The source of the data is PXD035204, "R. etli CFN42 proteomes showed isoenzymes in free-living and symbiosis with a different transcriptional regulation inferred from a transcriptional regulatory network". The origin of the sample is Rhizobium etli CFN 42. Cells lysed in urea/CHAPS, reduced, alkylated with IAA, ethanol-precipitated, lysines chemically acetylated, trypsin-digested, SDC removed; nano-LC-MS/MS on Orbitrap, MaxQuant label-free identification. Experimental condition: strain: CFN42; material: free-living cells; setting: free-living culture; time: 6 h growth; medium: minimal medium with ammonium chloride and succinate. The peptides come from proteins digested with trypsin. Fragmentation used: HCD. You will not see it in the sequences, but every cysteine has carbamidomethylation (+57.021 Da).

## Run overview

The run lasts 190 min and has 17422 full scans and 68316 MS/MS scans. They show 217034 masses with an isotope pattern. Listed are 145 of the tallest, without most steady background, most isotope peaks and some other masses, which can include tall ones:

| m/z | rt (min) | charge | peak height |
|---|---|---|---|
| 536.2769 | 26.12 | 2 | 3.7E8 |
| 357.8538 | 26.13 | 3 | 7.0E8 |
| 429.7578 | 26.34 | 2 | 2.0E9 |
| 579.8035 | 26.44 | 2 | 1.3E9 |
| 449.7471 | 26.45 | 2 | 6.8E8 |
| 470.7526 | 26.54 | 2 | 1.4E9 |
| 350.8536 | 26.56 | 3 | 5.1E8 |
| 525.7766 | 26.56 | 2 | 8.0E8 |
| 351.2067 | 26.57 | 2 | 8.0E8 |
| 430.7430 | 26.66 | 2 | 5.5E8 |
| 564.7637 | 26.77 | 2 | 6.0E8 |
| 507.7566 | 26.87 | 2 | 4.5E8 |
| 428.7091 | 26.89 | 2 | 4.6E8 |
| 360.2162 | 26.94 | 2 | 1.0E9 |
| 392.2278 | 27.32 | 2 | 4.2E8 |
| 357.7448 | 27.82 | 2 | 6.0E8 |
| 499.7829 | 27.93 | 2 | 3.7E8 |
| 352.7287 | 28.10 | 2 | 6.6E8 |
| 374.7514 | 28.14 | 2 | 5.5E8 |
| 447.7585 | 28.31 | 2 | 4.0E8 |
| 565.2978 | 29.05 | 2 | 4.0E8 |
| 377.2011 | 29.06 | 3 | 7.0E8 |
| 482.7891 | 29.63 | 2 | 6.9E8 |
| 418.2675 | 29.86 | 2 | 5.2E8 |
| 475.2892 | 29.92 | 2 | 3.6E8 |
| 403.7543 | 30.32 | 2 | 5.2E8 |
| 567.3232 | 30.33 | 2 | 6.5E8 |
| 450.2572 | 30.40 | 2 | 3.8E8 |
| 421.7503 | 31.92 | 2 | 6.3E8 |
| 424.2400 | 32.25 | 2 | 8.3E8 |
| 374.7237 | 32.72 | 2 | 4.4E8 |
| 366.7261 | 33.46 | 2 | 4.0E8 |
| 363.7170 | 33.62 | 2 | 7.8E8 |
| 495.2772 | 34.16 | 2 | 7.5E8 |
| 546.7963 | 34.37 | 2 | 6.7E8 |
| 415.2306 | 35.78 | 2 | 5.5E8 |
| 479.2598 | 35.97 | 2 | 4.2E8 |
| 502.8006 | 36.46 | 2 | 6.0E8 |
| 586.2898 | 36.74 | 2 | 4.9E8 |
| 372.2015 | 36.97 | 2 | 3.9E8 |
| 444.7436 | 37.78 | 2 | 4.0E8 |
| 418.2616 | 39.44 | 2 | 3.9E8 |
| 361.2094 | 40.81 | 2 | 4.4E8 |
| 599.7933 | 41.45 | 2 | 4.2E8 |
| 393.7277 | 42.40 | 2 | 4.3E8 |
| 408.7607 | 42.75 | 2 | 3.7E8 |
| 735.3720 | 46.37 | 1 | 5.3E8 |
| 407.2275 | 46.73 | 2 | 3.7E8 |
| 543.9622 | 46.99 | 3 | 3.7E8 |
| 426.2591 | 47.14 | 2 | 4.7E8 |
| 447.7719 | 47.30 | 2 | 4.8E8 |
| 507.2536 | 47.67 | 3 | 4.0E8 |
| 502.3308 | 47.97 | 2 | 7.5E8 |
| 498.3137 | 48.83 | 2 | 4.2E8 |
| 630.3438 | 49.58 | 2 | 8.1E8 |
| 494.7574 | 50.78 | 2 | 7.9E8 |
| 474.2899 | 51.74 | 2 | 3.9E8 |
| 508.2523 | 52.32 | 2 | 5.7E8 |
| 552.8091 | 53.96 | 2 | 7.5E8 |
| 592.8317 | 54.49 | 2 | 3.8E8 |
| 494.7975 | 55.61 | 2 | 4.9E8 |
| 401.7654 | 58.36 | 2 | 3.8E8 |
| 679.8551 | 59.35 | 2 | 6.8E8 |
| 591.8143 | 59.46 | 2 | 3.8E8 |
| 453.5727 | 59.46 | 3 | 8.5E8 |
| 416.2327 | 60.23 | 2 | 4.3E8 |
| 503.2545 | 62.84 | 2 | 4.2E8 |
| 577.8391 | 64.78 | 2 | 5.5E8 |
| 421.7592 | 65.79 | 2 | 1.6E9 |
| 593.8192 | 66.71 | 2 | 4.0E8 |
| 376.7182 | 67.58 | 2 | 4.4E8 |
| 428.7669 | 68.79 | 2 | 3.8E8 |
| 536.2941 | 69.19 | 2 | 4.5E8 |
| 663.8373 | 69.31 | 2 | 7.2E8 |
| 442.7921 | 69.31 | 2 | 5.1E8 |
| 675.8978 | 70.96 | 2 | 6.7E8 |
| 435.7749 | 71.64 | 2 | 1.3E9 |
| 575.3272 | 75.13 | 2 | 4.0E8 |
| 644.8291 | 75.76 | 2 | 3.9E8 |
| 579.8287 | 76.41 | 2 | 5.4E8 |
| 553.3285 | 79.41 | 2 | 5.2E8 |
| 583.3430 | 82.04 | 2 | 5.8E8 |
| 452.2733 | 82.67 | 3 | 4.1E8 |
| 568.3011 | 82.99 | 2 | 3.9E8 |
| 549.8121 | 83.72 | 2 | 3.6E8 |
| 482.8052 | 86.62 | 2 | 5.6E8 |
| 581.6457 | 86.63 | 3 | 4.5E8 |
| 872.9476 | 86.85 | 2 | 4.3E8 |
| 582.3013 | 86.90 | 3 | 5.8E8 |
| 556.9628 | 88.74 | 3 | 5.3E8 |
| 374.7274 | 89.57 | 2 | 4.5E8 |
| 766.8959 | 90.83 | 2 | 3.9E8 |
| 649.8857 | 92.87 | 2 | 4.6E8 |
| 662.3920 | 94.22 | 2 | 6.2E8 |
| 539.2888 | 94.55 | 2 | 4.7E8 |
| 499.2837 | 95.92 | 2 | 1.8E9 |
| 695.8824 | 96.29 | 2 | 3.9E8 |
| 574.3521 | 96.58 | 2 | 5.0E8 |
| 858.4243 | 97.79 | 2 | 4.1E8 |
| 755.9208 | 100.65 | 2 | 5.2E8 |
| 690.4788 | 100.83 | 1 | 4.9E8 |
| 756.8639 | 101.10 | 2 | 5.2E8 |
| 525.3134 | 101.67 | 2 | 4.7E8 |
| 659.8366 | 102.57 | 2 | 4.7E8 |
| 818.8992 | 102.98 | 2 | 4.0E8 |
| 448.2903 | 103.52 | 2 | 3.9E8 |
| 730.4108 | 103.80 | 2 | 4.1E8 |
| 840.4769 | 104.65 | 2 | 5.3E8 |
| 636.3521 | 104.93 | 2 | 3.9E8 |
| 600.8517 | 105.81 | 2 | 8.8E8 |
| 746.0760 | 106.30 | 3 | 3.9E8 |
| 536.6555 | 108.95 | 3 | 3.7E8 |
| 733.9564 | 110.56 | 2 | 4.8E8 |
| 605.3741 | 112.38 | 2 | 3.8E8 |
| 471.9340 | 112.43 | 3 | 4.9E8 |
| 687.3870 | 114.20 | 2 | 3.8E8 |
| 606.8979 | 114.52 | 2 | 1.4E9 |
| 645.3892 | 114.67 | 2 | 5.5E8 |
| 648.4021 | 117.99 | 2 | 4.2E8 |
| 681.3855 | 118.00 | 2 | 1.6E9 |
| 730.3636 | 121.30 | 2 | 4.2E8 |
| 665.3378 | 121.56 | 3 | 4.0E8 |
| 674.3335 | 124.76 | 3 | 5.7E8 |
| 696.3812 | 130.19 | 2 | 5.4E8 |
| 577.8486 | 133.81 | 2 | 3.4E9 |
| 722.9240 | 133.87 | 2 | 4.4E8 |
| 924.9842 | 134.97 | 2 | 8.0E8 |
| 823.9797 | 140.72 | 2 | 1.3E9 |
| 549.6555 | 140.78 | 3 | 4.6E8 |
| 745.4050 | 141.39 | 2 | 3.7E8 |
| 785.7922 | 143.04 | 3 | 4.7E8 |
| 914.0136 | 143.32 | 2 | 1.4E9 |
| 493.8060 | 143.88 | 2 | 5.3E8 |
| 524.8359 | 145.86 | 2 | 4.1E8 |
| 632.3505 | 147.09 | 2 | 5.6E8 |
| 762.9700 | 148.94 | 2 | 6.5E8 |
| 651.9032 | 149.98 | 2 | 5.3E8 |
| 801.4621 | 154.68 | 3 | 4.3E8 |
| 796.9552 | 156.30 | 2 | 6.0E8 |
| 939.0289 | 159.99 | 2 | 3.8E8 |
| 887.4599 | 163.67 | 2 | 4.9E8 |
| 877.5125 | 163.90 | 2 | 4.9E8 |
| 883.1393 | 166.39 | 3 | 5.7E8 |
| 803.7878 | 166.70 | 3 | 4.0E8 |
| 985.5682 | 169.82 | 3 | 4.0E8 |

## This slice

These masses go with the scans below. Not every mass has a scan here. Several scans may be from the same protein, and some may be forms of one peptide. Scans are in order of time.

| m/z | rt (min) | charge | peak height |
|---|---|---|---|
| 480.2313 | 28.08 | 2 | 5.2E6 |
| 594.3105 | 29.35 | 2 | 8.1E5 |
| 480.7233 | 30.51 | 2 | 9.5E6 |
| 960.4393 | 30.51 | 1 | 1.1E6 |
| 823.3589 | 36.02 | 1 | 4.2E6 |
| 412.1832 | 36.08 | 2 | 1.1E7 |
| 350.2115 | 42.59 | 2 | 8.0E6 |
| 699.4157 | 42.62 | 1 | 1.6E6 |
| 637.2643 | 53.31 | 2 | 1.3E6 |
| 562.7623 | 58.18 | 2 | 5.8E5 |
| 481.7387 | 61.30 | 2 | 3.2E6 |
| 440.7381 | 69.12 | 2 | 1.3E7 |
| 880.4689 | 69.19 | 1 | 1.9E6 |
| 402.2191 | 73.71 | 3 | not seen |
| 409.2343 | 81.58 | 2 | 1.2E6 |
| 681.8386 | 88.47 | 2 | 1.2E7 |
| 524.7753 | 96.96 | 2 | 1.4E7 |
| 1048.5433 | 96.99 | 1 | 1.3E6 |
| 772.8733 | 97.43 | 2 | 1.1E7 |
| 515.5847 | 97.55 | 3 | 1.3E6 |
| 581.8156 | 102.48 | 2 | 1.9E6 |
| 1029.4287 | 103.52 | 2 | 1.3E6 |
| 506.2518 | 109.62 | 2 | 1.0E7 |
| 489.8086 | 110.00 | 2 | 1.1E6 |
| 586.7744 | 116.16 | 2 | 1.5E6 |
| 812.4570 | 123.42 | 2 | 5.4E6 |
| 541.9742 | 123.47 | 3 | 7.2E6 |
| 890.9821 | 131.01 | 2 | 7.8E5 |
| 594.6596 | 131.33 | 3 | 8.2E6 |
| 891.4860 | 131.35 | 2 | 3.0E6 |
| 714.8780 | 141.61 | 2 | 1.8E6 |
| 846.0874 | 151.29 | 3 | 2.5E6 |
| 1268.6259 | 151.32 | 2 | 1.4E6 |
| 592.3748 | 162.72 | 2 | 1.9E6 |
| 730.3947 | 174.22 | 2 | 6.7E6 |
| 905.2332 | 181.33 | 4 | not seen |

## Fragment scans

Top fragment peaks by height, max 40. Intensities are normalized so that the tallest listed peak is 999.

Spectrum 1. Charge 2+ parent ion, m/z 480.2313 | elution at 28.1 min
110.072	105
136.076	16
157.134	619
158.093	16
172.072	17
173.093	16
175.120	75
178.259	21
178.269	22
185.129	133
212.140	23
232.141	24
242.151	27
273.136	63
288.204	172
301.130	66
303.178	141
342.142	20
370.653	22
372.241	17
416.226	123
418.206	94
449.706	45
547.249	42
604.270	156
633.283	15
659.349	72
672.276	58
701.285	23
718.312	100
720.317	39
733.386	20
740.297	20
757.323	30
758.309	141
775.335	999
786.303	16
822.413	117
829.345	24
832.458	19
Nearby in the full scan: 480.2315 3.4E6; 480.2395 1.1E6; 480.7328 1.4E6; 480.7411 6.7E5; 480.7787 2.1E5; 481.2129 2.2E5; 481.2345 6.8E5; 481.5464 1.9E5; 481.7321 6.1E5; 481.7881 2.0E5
Possible sequences:
  AIGNGEDAGR: 99%
What each peak is:
- y1, 175.120
- y2, 232.141
- y3, 303.178
- y4, 418.206
- y5, 547.249
- y6, 604.270
- y7, 718.312
- y8, 775.335
- b2, 185.129
- b3, 242.151
- y1-17, 158.093
- y7-17, 701.285
- y8-18, 757.323
- y8-17, 758.309
- a2, 157.134
- int GN, 172.072

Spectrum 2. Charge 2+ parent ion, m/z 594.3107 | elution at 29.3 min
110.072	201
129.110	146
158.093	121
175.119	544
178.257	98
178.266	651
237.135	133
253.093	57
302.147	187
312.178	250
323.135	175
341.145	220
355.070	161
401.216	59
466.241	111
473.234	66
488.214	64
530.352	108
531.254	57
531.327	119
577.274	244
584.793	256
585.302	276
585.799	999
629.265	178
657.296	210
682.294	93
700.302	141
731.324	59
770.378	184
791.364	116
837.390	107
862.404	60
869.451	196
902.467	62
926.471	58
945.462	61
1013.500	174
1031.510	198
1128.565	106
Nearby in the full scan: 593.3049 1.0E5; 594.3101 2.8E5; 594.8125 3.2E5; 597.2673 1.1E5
Possible sequences:
  RENQEIVGSR: 99%
What each peak is:
- y1, 175.119
- y5, 531.327
- y8, 902.467
- y9, 1031.510
- b5, 657.296
- b6, 770.378
- b7, 869.451
- b8, 926.471
- b9, 1013.500
- y1-17, 158.093
- y3-17, 302.147
- y4-17, 401.216
- parent-18^2+, 585.302
- parent-17^2+, 585.799

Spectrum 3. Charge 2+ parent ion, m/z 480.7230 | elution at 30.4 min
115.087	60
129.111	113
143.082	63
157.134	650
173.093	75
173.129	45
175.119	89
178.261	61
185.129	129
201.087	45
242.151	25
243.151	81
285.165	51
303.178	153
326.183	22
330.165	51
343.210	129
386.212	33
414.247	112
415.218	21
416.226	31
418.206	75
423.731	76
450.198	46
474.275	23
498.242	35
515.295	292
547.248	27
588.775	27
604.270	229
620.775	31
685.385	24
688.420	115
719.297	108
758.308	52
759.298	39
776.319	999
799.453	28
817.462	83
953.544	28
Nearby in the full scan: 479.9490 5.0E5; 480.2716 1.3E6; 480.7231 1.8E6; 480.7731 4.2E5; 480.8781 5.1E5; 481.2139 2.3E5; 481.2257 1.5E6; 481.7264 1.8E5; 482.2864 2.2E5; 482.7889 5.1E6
Compared with scan 1, this peptide measures about 0.98 Da heavier. The peaks in common include scan 1's b2, b3, y1, y3, y4, y5 and y6. Shifted by that mass: scan 1's y7 to 719.297, y8 to 776.319.
Possible sequences:
  AIGN(deam)GEDAGR: 99%
What each peak is:
- y1, 175.119
- y3, 303.178
- y4, 418.206
- y5, 547.248
- y6, 604.270
- y7, 719.297
- y8, 776.319
- b2, 185.129
- b3, 242.151
- y8-18, 758.308
- y8-17, 759.298
- a2, 157.134

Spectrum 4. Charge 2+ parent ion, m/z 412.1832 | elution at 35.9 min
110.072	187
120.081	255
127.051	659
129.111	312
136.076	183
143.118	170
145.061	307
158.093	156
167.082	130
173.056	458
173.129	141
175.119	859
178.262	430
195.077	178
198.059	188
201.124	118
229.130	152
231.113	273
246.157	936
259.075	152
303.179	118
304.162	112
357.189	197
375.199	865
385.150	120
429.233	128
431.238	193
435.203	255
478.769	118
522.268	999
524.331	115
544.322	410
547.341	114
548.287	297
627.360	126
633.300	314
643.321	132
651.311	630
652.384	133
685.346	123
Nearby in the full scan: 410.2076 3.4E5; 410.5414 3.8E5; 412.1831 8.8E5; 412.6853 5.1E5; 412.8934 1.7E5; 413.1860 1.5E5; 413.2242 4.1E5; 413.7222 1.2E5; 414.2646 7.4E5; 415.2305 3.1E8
Possible sequences:
  GDEFEAR: 99%
What each peak is:
- y1, 175.119
- y2, 246.157
- y3, 375.199
- y4, 522.268
- y5, 651.311
- b2, 173.056
- y1-17, 158.093
- y2-17, 229.130
- y3-18, 357.189
- y5-18, 633.300
- a2, 145.061
- F immonium, 120.081

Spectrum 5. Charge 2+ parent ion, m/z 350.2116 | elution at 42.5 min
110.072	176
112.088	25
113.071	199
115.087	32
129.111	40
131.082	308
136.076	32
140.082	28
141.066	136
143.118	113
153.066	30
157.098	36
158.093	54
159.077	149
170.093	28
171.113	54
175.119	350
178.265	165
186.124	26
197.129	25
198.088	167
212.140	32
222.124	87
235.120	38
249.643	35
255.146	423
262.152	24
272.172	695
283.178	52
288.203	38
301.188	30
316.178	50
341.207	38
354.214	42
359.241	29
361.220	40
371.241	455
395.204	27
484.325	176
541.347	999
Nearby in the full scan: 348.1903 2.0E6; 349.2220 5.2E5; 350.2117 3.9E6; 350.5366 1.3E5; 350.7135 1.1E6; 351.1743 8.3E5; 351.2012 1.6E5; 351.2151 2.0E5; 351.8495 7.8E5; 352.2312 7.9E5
Possible sequences:
  GTGLVPR: 90%
What each peak is:
- y1, 175.119
- y2, 272.172
- y3, 371.241
- y4, 484.325
- y5, 541.347
- b2, 159.077
- y1-17, 158.093
- y2-17, 255.146
- y3-17, 354.214
- b2-18, 141.066
- b3-18, 198.088
- a2, 131.082
- parent-18^2+, 341.207
- int GL-28, 143.118
- int GL, 171.113
- int VP, 197.129
- R-17 immonium, 112.088

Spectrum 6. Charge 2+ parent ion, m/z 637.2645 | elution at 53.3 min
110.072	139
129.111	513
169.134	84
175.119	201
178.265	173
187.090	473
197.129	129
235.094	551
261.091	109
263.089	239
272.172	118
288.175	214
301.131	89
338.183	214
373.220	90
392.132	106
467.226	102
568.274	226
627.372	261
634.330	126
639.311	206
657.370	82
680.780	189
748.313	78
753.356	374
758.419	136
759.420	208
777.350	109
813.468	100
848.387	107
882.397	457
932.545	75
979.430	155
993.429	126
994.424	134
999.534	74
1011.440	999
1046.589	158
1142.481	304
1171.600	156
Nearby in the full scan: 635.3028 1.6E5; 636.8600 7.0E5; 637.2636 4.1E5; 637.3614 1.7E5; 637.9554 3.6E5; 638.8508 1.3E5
Possible sequences:
  MMEENATEYR: 99%
What each peak is:
- y1, 175.119
- y2, 338.183
- y3, 467.226
- y4, 568.274
- y5, 639.311
- y6, 753.356
- y7, 882.397
- y8, 1011.440
- y9, 1142.481
- b2, 263.089
- b3, 392.132
- y8-18, 993.429
- a2, 235.094
- int ME, 261.091
- y8-18 iso1, 994.424

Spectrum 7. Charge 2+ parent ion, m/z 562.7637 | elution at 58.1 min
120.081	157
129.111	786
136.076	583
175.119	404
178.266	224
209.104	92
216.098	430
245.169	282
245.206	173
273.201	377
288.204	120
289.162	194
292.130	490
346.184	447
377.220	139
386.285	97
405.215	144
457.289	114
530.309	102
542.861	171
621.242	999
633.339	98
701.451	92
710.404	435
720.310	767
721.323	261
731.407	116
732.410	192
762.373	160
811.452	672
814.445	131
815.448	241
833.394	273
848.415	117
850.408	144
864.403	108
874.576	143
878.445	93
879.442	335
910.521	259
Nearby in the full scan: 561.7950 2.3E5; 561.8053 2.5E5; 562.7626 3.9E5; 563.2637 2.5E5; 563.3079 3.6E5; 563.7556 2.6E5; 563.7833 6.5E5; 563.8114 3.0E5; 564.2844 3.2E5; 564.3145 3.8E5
Possible sequences:
  AGYLVGCDGGR: 99%
What each peak is:
- y1, 175.119
- y3, 289.162
- y6, 621.242
- y7, 720.310
- y8, 833.394
- b3, 292.130
- b4, 405.215
- a4, 377.220
- Y immonium, 136.076

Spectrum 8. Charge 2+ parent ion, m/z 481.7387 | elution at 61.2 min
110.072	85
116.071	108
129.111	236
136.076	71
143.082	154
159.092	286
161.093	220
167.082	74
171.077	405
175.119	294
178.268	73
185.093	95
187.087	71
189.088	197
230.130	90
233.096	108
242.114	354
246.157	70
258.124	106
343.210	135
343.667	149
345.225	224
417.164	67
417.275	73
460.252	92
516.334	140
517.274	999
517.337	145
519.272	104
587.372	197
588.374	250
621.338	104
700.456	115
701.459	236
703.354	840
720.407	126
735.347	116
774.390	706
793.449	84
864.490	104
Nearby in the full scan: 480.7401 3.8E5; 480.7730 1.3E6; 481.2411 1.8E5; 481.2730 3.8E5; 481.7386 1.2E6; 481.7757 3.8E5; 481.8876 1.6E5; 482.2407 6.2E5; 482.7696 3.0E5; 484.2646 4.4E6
Possible sequences:
  STAWGDVAR: 99%
What each peak is:
- y1, 175.119
- y2, 246.157
- y3, 345.225
- y4, 460.252
- y5, 517.274
- y6, 703.354
- y7, 774.390
- b2, 189.088
- y6-17^2+, 343.667
- b2-18, 171.077
- b3-18, 242.114
- a2, 161.093
- int AW-28, 230.130
- int AW, 258.124
- W immonium, 159.092

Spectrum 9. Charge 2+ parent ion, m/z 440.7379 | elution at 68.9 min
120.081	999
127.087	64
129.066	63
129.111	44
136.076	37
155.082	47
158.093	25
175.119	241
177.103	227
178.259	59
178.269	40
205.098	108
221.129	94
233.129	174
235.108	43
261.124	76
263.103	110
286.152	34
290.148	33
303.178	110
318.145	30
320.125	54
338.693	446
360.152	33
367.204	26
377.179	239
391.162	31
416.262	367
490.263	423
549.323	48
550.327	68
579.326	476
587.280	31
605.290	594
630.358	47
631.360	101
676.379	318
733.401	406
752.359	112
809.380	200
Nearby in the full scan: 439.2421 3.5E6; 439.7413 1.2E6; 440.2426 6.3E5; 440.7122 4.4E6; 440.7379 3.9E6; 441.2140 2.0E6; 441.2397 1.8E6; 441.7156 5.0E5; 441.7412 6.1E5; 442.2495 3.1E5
Possible sequences:
  FGPYIQR: 99%
What each peak is:
- y1, 175.119
- y2, 303.178
- y3, 416.262
- y4, 579.326
- y5, 676.379
- y5^2+, 338.693
- y6, 733.401
- y6^2+, 367.204
- b2, 205.098
- y1-17, 158.093
- y2-17, 286.152
- a2, 177.103
- int GP-28, 127.087
- int GP, 155.082
- int PY-28, 233.129
- int PY, 261.124
- int GPY, 318.145
- F immonium, 120.081
- Y immonium, 136.076
Probably mixed in: AGFDLSDR (2+), giving b2 129.066, y2 290.148, y3 377.179, b4 391.162, y4 490.263, y5 605.290, y6 752.359, y7 809.380

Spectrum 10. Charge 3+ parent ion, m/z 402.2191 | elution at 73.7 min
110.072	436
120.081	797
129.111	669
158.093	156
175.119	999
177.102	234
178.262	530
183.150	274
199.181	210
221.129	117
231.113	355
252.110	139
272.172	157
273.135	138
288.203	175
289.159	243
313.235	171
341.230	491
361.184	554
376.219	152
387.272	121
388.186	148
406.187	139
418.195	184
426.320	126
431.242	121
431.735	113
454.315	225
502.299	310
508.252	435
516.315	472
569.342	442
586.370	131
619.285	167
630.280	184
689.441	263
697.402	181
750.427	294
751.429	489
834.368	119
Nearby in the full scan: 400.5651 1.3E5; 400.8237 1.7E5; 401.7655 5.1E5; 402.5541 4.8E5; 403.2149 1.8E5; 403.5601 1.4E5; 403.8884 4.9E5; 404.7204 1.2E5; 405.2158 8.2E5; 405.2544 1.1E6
Possible sequences:
  RAILDQFGER: 99%
What each peak is:
- y1, 175.119
- y3, 361.184
- y4, 508.252
- b3, 341.230
- b4, 454.315
- b5, 569.342
- b6, 697.402
- y1-17, 158.093
- y5-17, 619.285
- a3, 313.235
- a4, 426.320
- F immonium, 120.081

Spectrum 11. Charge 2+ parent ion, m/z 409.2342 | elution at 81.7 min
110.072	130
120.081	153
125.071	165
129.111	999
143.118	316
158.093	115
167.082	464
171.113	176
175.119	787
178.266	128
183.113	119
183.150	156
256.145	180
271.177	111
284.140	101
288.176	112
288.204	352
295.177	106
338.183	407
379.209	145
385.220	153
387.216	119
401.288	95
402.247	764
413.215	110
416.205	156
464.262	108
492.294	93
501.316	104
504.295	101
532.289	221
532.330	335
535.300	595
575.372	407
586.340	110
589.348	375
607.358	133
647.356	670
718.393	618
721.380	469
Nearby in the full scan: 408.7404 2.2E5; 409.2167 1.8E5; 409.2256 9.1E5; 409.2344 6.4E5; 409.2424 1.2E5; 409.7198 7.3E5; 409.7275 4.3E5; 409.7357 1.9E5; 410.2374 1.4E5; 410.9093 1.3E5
Possible sequences:
  VADMLLR: 99%
What each peak is:
- y1, 175.119
- y2, 288.204
- y3, 401.288
- y4, 532.330
- y5, 647.356
- y6, 718.393
- b2, 171.113
- y1-17, 158.093
- y2-17, 271.177
- a2, 143.118

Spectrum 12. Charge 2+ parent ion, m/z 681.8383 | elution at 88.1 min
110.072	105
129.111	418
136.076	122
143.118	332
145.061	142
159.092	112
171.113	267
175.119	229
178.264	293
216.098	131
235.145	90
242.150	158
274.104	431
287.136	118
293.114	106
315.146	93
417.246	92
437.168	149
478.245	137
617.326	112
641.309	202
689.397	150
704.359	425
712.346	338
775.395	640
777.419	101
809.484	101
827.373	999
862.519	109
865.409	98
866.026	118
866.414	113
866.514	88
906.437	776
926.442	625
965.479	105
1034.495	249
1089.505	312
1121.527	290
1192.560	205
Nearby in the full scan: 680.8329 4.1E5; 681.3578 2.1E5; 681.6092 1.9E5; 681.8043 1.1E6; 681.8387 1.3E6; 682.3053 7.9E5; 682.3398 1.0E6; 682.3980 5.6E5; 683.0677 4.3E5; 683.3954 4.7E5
Possible sequences:
  GIASQMASAEIER: 99%
What each peak is:
- y1, 175.119
- y3, 417.246
- y5, 617.326
- y6, 704.359
- y7, 775.395
- y8, 906.437
- y9, 1034.495
- y10, 1121.527
- y11, 1192.560
- b2, 171.113
- b3, 242.150
- y2-17, 287.136
- b7-18, 641.309
- a2, 143.118
- int SQ, 216.098
Probably mixed in: SGEYVDAYTMAR (2+), giving b2 145.061, b3 274.104, b4 437.168, y4 478.245, y6 712.346, y7 827.373, y8 926.442, y9 1089.505

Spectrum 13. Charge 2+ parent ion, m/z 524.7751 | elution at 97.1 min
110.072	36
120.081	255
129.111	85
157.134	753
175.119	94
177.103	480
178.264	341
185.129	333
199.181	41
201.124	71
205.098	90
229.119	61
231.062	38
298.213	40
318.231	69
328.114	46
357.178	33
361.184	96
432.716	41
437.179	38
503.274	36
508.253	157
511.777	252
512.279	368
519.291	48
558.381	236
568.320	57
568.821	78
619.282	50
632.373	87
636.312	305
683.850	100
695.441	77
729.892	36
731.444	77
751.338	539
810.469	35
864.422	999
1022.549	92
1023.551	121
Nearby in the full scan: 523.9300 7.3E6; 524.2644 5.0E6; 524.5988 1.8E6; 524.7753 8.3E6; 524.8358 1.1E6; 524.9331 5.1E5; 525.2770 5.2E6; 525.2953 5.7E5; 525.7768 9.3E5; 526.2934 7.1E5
Against scan 10, the neutral mass is about 156.10 Da lighter. Recurring here: scan 10's y1, y3 and y4. Shifted by that mass: that scan's b3 to 185.129 (b2 here), b4 to 298.213 (b3 here).
Possible sequences:
  AILDQFGER: 99%
What each peak is:
- y1, 175.119
- y3, 361.184
- y4, 508.253
- y5, 636.312
- y6, 751.338
- y7, 864.422
- y7^2+, 432.716
- b2, 185.129
- b3, 298.213
- y5-17, 619.282
- a2, 157.134
- int FG-28, 177.103
- int LD-28, 201.124
- int FG, 205.098
- int LD, 229.119
- int LDQ, 357.178
- F immonium, 120.081

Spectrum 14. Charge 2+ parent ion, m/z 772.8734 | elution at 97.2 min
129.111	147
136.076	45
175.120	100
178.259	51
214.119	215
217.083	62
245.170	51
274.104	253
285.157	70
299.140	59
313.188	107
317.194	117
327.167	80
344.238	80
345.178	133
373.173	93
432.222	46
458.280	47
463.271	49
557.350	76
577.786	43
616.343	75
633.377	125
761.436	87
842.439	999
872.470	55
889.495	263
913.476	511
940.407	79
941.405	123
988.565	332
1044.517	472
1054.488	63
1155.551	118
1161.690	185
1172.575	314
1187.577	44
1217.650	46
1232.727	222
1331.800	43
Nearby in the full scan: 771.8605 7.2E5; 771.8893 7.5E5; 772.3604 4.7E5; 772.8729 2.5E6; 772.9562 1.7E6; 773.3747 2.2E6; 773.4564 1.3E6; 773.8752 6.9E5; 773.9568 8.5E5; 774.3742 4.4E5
Possible sequences:
  TDGVQMAPEAIDAAR: 99%
What each peak is:
- y1, 175.120
- y3, 317.194
- y4, 432.222
- y6, 616.343
- y8, 842.439
- y9, 913.476
- y10, 1044.517
- y11, 1172.575
- b2, 217.083
- b3, 274.104
- b4, 373.173
- y11-17, 1155.551
- y11-18^2+, 577.786
- a4, 345.178
- int GVQ, 285.157

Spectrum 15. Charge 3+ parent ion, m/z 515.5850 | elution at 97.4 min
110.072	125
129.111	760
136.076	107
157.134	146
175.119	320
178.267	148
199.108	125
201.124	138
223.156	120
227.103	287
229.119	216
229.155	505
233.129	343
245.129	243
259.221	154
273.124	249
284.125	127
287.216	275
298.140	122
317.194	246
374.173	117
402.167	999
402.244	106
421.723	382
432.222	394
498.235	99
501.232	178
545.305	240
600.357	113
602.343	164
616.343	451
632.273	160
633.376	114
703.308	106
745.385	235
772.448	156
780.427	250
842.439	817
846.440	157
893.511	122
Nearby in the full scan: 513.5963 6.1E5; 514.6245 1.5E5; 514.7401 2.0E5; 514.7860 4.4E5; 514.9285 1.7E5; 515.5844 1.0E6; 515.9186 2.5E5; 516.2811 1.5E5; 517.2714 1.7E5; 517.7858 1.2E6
The same neutral mass as scan 14, in a different charge state and at about the same time. Recurring here: scan 14's y1, y3, y4, y6 and y8.
Possible sequences:
  TDGVQMAPEAIDAAR: 99%
What each peak is:
- y1, 175.119
- y3, 317.194
- y4, 432.222
- y5, 545.305
- y6, 616.343
- y7, 745.385
- y8, 842.439
- y8^2+, 421.723
- b5, 501.232
- b6, 632.273
- b7, 703.308
- int APE, 298.140

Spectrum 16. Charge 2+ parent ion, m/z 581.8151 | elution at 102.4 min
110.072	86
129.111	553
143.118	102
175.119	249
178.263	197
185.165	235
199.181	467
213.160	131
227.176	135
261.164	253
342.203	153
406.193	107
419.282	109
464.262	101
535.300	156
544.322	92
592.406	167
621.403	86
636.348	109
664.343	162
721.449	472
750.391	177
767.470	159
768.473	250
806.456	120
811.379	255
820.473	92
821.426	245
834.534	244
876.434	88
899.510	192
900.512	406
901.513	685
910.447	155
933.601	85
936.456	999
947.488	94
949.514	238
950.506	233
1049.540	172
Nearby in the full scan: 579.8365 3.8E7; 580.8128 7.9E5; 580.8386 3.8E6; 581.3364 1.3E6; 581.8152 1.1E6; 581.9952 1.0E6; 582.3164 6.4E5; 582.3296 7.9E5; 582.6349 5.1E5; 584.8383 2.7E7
Possible sequences:
  LLDANTNVFR: 99%
What each peak is:
- y1, 175.119
- y4, 535.300
- y5, 636.348
- y6, 750.391
- y7, 821.426
- y8, 936.456
- y9, 1049.540
- b2, 227.176
- b3, 342.203
- a2, 199.181

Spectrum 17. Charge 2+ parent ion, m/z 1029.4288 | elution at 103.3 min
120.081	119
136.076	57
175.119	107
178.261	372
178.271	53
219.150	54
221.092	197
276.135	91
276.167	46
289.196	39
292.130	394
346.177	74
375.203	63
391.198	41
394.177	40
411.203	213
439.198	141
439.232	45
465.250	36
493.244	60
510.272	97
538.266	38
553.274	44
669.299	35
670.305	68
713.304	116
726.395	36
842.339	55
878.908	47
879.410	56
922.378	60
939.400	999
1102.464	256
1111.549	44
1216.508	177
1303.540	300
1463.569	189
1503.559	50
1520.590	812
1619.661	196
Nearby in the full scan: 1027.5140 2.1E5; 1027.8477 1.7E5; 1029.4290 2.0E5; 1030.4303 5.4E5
Possible sequences:
  YGAFVGCSNYPECNYTR: 99%
What each peak is:
- y1, 175.119
- y2, 276.167
- y3, 439.232
- y4, 553.274
- y5, 713.304
- y7, 939.400
- y8, 1102.464
- y10, 1303.540
- y11, 1463.569
- y12, 1520.590
- y13, 1619.661
- b2, 221.092
- b3, 292.130
- b4, 439.198
- b5, 538.266
- b11, 1216.508
- y7-17, 922.378
- y12-17, 1503.559
- a4, 411.203
- a5, 510.272
- int GAF, 276.135
- int GAFV, 375.203
- F immonium, 120.081
- Y immonium, 136.076

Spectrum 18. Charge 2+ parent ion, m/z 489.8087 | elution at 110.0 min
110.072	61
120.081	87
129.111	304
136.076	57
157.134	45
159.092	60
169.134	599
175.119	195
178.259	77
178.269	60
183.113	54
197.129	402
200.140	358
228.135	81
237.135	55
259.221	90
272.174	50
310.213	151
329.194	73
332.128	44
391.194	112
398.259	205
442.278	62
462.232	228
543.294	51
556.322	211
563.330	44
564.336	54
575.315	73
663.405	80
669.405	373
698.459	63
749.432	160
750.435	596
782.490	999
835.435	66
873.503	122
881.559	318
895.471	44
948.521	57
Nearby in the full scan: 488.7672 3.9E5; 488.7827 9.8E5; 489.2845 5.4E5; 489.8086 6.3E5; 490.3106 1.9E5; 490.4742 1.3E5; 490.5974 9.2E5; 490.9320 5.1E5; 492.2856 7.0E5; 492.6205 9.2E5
Possible sequences:
  PVLLNLGPR: 99%
What each peak is:
- y1, 175.119
- y2, 272.174
- y3, 329.194
- y4, 442.278
- y5, 556.322
- y6, 669.405
- y7, 782.490
- y8, 881.559
- b2, 197.129
- b3, 310.213
- a2, 169.134
- int LN-28, 200.140
- int LN, 228.135

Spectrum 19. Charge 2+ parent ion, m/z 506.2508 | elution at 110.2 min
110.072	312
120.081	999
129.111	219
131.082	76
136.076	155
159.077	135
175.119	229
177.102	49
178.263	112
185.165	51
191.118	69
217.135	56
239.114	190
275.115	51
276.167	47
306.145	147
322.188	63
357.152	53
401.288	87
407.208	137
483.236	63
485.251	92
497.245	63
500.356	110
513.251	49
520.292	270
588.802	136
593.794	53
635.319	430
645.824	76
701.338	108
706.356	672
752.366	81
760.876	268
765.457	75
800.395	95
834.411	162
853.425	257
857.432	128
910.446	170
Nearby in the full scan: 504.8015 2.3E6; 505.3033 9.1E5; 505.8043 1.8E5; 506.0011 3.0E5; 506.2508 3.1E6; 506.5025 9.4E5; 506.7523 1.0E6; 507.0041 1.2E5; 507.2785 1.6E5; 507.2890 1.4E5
Possible sequences:
  TGFADLMTR: 99%
What each peak is:
- y1, 175.119
- y2, 276.167
- y3, 407.208
- y4, 520.292
- y5, 635.319
- y6, 706.356
- y7, 853.425
- y8, 910.446
- b2, 159.077
- b3, 306.145
- a2, 131.082
- parent-18^2+, 497.245
- F immonium, 120.081

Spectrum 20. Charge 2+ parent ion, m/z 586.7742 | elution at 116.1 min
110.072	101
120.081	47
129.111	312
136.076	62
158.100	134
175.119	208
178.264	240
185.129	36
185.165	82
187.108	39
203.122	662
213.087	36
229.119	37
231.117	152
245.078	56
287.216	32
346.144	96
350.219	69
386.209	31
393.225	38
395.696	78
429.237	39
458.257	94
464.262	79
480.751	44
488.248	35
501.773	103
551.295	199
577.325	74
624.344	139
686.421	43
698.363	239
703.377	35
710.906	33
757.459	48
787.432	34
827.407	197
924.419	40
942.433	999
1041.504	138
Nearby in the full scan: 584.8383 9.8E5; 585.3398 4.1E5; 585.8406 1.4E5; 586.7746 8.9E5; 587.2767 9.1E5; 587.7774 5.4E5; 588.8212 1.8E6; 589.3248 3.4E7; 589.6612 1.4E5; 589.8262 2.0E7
Possible sequences:
  MVDEFSAFAR: 99%
What each peak is:
- y1, 175.119
- y3, 393.225
- y4, 464.262
- y5, 551.295
- y6, 698.363
- y7, 827.407
- y8, 942.433
- y9, 1041.504
- b2, 231.117
- b3, 346.144
- y8-18, 924.419
- a2, 203.122
- int DE, 245.078
- F immonium, 120.081

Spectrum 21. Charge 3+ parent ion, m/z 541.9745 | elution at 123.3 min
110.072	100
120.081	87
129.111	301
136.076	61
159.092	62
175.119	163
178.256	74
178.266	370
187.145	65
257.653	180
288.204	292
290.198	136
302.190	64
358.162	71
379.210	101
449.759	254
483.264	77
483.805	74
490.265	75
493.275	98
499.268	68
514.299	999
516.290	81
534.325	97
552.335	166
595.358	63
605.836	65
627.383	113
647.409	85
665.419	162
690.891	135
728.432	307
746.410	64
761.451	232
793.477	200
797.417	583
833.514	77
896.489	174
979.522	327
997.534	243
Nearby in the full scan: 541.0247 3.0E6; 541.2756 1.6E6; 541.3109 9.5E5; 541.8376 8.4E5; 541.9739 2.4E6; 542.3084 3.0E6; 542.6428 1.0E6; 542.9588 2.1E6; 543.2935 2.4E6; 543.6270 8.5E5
Possible sequences:
  RPIIDSDVTIPELR: 99%
What each peak is:
- y1, 175.119
- y2, 288.204
- y4, 514.299
- y4^2+, 257.653
- y5, 627.383
- y6, 728.432
- b5, 595.358
- b7, 797.417
- b8, 896.489
- b9, 997.534
- b9^2+, 499.268
- b9-18, 979.522
- b9-18^2+, 490.265

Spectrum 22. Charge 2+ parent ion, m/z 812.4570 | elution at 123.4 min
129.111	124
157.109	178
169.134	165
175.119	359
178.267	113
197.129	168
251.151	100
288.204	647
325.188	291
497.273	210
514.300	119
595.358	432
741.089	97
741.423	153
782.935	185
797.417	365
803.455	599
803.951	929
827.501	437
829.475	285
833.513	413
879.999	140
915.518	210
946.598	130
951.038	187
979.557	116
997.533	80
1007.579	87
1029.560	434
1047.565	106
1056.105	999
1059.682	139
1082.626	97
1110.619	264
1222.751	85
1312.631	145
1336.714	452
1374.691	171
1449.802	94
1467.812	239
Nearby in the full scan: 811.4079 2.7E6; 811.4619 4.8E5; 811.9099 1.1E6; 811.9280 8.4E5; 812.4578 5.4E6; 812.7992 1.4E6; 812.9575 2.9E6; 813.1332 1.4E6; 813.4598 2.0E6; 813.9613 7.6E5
Same neutral mass as scan 21, in a different charge state and at about the same time. Recurring here: scan 21's b5, b7, b9, y1, y2 and y4.
Possible sequences:
  RPIIDSDVTIPELR: 99%
What each peak is:
- y1, 175.119
- y2, 288.204
- y4, 514.300
- y7, 827.501
- y9, 1029.560
- y13, 1467.812
- b5, 595.358
- b7, 797.417
- b9, 997.533
- b10, 1110.619
- b12, 1336.714
- b13, 1449.802
- y1-18, 157.109
- y4-17, 497.273
- a10, 1082.626
- parent-18^2+, 803.455
- parent-17^2+, 803.951

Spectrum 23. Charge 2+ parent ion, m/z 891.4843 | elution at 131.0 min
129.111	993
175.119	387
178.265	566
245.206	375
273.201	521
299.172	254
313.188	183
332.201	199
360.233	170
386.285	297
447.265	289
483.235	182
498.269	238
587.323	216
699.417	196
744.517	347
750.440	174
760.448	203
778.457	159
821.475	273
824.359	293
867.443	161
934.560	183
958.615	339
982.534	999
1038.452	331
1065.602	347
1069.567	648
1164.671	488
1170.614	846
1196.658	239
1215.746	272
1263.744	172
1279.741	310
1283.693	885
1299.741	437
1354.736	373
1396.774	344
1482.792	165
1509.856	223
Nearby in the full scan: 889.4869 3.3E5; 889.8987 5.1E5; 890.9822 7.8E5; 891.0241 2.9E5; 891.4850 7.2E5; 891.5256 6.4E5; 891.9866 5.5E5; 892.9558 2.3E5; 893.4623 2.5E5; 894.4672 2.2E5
Possible sequences:
  NALQALTSPGEGSPGIIR picked at isotope +1: 90%
What each peak is:
- y1, 175.119
- y7, 699.417
- y10, 982.534
- y11, 1069.567
- y12, 1170.614
- y13, 1283.693
- y14, 1354.736
- y15, 1482.792
- b3, 299.172
- b5, 498.269
- int ALQ, 313.188

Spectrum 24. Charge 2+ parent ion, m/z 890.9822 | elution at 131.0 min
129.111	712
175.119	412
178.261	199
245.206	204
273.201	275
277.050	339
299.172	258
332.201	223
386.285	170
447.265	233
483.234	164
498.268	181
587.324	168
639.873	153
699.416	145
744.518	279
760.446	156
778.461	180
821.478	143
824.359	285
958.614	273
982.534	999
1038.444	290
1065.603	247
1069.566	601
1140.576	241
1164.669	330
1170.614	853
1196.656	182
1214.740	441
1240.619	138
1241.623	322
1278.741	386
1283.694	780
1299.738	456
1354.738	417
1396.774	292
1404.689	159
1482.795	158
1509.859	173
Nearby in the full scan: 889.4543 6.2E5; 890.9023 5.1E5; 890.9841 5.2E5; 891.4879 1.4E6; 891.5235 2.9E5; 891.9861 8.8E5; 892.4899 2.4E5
Possible sequences:
  NALQALTSPGEGSPGIIR: 90%
What each peak is:
- y1, 175.119
- y7, 699.416
- y10, 982.534
- y11, 1069.566
- y12, 1170.614
- y13, 1283.694
- y14, 1354.738
- y15, 1482.795
- b3, 299.172
- b5, 498.268

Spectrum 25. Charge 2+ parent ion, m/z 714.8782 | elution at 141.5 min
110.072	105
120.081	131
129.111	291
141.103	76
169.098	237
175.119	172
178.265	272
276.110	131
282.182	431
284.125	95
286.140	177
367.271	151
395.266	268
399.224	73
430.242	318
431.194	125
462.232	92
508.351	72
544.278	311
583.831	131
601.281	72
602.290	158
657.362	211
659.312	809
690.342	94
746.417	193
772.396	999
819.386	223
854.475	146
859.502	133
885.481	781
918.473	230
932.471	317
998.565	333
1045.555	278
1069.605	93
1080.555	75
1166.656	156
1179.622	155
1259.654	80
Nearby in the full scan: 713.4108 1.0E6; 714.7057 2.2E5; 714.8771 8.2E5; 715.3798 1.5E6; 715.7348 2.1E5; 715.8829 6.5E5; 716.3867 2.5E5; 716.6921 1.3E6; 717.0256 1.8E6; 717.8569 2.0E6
Possible sequences:
  FDPALIIGGDAPSR: 99%
What each peak is:
- y1, 175.119
- y4, 430.242
- y6, 602.290
- y7, 659.312
- y8, 772.396
- y9, 885.481
- y10, 998.565
- y11, 1069.605
- y12, 1166.656
- y12^2+, 583.831
- b4, 431.194
- b5, 544.278
- b6, 657.362
- int PA-28, 141.103
- int PA, 169.098
- int PAL, 282.182
- int DPA, 284.125
- int PALI, 395.266
- int PALII, 508.351
- F immonium, 120.081
Probably mixed in: VADVLLELDGETR (2+), giving b3 286.140, y4 462.232, y6 690.342, y7 819.386, y8 932.471, y9 1045.555, y11 1259.654

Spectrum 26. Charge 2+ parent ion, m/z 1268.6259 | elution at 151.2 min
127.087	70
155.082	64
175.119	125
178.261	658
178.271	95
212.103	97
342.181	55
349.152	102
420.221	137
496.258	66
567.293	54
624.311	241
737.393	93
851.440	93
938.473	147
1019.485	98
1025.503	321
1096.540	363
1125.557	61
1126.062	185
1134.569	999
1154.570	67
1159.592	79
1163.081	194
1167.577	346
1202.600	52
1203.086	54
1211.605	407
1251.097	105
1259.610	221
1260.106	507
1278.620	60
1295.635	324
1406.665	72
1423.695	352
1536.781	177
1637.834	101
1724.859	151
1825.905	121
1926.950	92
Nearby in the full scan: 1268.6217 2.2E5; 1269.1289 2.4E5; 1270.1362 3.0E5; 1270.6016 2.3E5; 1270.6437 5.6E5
Possible sequences:
  NPGPPFTTSTLQQAASSNLGFSASR: 99%
What each peak is:
- y1, 175.119
- y4, 420.221
- y5, 567.293
- y6, 624.311
- y7, 737.393
- y8, 851.440
- y9, 938.473
- y10, 1025.503
- y11, 1096.540
- y12, 1167.577
- y13, 1295.635
- y14, 1423.695
- y15, 1536.781
- y16, 1637.834
- y17, 1724.859
- y18, 1825.905
- y19, 1926.950
- y22^2+, 1134.569
- y23^2+, 1163.081
- y24^2+, 1211.605
- b2, 212.103
- y13-17, 1278.620
- y14-17, 1406.665
- y22-18^2+, 1125.557
- y22-17^2+, 1126.062
- y23-17^2+, 1154.570
- y24-18^2+, 1202.600
- y24-17^2+, 1203.086
- b4-17, 349.152
- parent-17^2+, 1260.106
- int PG-28, 127.087
- int PG, 155.082
- int PPF, 342.181
- int PGPPF, 496.258

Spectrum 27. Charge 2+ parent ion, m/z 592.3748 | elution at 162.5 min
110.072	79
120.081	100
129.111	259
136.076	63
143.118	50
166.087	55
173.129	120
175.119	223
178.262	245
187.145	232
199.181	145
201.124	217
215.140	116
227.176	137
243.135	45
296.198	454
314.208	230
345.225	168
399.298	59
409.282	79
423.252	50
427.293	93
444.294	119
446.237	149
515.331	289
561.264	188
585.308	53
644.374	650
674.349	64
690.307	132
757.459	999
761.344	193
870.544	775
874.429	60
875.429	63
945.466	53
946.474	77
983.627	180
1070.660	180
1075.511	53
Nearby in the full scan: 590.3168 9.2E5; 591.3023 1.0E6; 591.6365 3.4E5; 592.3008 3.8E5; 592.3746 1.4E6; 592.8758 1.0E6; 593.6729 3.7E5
Possible sequences:
  LSILLEAVGIR: 99%
What each peak is:
- y1, 175.119
- y3, 345.225
- y4, 444.294
- y5, 515.331
- y6, 644.374
- y7, 757.459
- y8, 870.544
- y9, 983.627
- y10, 1070.660
- b2, 201.124
- b3, 314.208
- b4, 427.293
- b3-18, 296.198
- b4-18, 409.282
- a2, 173.129
- a4, 399.298
- int IL-28, 199.181
- int LE-28, 215.140
- int IL, 227.176
- int LE, 243.135

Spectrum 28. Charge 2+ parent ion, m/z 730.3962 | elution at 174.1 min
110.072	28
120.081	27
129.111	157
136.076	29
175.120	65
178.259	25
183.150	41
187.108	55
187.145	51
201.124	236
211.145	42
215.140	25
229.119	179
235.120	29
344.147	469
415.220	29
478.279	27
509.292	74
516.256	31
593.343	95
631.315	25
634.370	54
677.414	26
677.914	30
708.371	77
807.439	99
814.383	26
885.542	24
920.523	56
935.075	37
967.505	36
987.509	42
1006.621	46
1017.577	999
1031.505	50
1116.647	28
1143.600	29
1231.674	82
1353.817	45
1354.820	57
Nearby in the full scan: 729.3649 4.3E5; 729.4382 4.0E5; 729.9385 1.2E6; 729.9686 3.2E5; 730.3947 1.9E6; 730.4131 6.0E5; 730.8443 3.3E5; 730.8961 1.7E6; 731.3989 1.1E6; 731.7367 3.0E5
Possible sequences:
  DIDVPLVDAYLAR: 99%
What each peak is:
- y1, 175.120
- y5, 593.343
- y6, 708.371
- y7, 807.439
- y8, 920.523
- y9, 1017.577
- y9^2+, 509.292
- y10, 1116.647
- y11, 1231.674
- b2, 229.119
- b3, 344.147
- a2, 201.124
- int PL-28, 183.150
- int PL, 211.145
- Y immonium, 136.076

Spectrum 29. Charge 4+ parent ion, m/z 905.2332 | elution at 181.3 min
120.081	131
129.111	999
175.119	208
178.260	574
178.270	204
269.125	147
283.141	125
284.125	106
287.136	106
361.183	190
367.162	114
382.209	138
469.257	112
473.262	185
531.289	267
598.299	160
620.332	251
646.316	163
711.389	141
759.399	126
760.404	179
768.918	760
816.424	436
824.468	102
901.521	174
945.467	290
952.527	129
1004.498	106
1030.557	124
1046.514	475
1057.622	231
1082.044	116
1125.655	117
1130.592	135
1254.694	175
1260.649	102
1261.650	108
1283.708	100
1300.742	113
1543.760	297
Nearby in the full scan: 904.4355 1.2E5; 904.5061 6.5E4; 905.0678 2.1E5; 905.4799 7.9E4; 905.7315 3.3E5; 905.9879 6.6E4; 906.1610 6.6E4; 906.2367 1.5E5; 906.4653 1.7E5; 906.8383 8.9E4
Possible sequences: unidentified

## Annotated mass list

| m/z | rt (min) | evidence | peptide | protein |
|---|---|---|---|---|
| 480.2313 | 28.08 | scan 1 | AIGNGEDAGR | topA |
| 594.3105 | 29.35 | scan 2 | RENQEIVGSR | Probable oxygenase (Tetracycline 6-hydroxylase) protein (Q2K8M9) |
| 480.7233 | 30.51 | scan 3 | AIGN(deam)GEDAGR | topA |
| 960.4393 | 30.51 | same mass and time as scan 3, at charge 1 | AIGN(deam)GEDAGR | topA |
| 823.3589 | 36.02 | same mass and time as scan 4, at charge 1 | GDEFEAR | topA |
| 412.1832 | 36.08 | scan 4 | GDEFEAR | topA |
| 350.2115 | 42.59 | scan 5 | GTGLVPR | Transglutaminase-like domain-containing protein (Q2KC41) |
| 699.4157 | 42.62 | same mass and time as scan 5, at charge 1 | GTGLVPR | Transglutaminase-like domain-containing protein (Q2KC41) |
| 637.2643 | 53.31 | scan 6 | MMEENATEYR | ntrY |
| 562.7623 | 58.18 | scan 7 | AGYLVGCDGGR | Probable oxygenase (Tetracycline 6-hydroxylase) protein (Q2K8M9) |
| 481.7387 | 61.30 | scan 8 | STAWGDVAR | ntrY |
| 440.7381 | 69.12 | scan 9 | FGPYIQR | topA |
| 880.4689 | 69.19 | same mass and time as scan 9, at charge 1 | FGPYIQR | topA |
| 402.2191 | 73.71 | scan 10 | RAILDQFGER | topA |
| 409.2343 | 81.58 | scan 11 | VADMLLR | Probable transcriptional regulator protein (Q2KB58) |
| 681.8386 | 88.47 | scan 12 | GIASQMASAEIER | topA |
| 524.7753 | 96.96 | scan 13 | AILDQFGER | topA |
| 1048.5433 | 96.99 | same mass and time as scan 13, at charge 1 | AILDQFGER | topA |
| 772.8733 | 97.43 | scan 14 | TDGVQMAPEAIDAAR | topA |
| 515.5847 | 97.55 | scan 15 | TDGVQMAPEAIDAAR | topA |
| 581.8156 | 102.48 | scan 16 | LLDANTNVFR | Transglutaminase-like domain-containing protein (Q2KC41) |
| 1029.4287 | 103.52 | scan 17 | YGAFVGCSNYPECNYTR | topA |
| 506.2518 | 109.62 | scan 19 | TGFADLMTR | ntrY |
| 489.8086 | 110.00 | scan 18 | PVLLNLGPR | Probable oxygenase (Tetracycline 6-hydroxylase) protein (Q2K8M9) |
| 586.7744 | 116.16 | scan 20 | MVDEFSAFAR | ntrY |
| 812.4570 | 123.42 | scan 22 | RPIIDSDVTIPELR | Transglutaminase-like domain-containing protein (Q2KC41) |
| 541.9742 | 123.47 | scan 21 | RPIIDSDVTIPELR | Transglutaminase-like domain-containing protein (Q2KC41) |
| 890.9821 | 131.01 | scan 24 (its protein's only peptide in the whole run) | NALQALTSPGEGSPGIIR | regM (rests on one peptide) |
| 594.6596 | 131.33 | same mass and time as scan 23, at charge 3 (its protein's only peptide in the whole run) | NALQALTSPGEGSPGIIR picked at isotope +1 | regM (rests on one peptide) |
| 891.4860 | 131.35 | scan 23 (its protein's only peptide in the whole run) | NALQALTSPGEGSPGIIR picked at isotope +1 | regM (rests on one peptide) |
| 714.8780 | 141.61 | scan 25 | FDPALIIGGDAPSR | Probable transcriptional regulator protein (Q2KB58) |
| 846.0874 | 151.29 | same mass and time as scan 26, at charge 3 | NPGPPFTTSTLQQAASSNLGFSASR | topA |
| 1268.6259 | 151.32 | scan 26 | NPGPPFTTSTLQQAASSNLGFSASR | topA |
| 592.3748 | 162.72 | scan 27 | LSILLEAVGIR | Transglutaminase-like domain-containing protein (Q2KC41) |
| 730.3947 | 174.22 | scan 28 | DIDVPLVDAYLAR | topA |
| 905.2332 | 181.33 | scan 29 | unknown | - |

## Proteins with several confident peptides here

- Scans 1, 3, 4, 9, 10, 12, 13, 14, 15, 17, 26 and 28: 10 peptides of DNA topoisomerase 1 (topA, Q2K9P9). These scans cover residues 129-141, 204-210, 223-232, 255-279, 306-330, 384-396, 623-639 and 677-683 of its 884 residues.
- Scans 2, 7 and 18: 3 peptides of Probable oxygenase (Tetracycline 6-hydroxylase) protein (RHE_CH02023, Q2K8M9). These scans cover residues 35-44, 145-155 and 421-429 of its 497 residues.
- Scans 5, 16, 21, 22 and 27: 4 peptides of Transglutaminase-like domain-containing protein (RHE_CH00781, Q2KC41). These scans cover residues 48-61, 135-145, 174-183 and 270-276 of its 343 residues.
- Scans 6, 8, 19 and 20: 4 peptides of histidine kinase (ntrY, Q2K8U9). These scans cover residues 181-189, 277-286, 504-512 and 565-574 of its 755 residues.
- Scans 11 and 25: 2 peptides of Probable transcriptional regulator protein (RHE_CH01121, Q2KB58). These scans cover residues 222-235 and 314-320 of its 345 residues.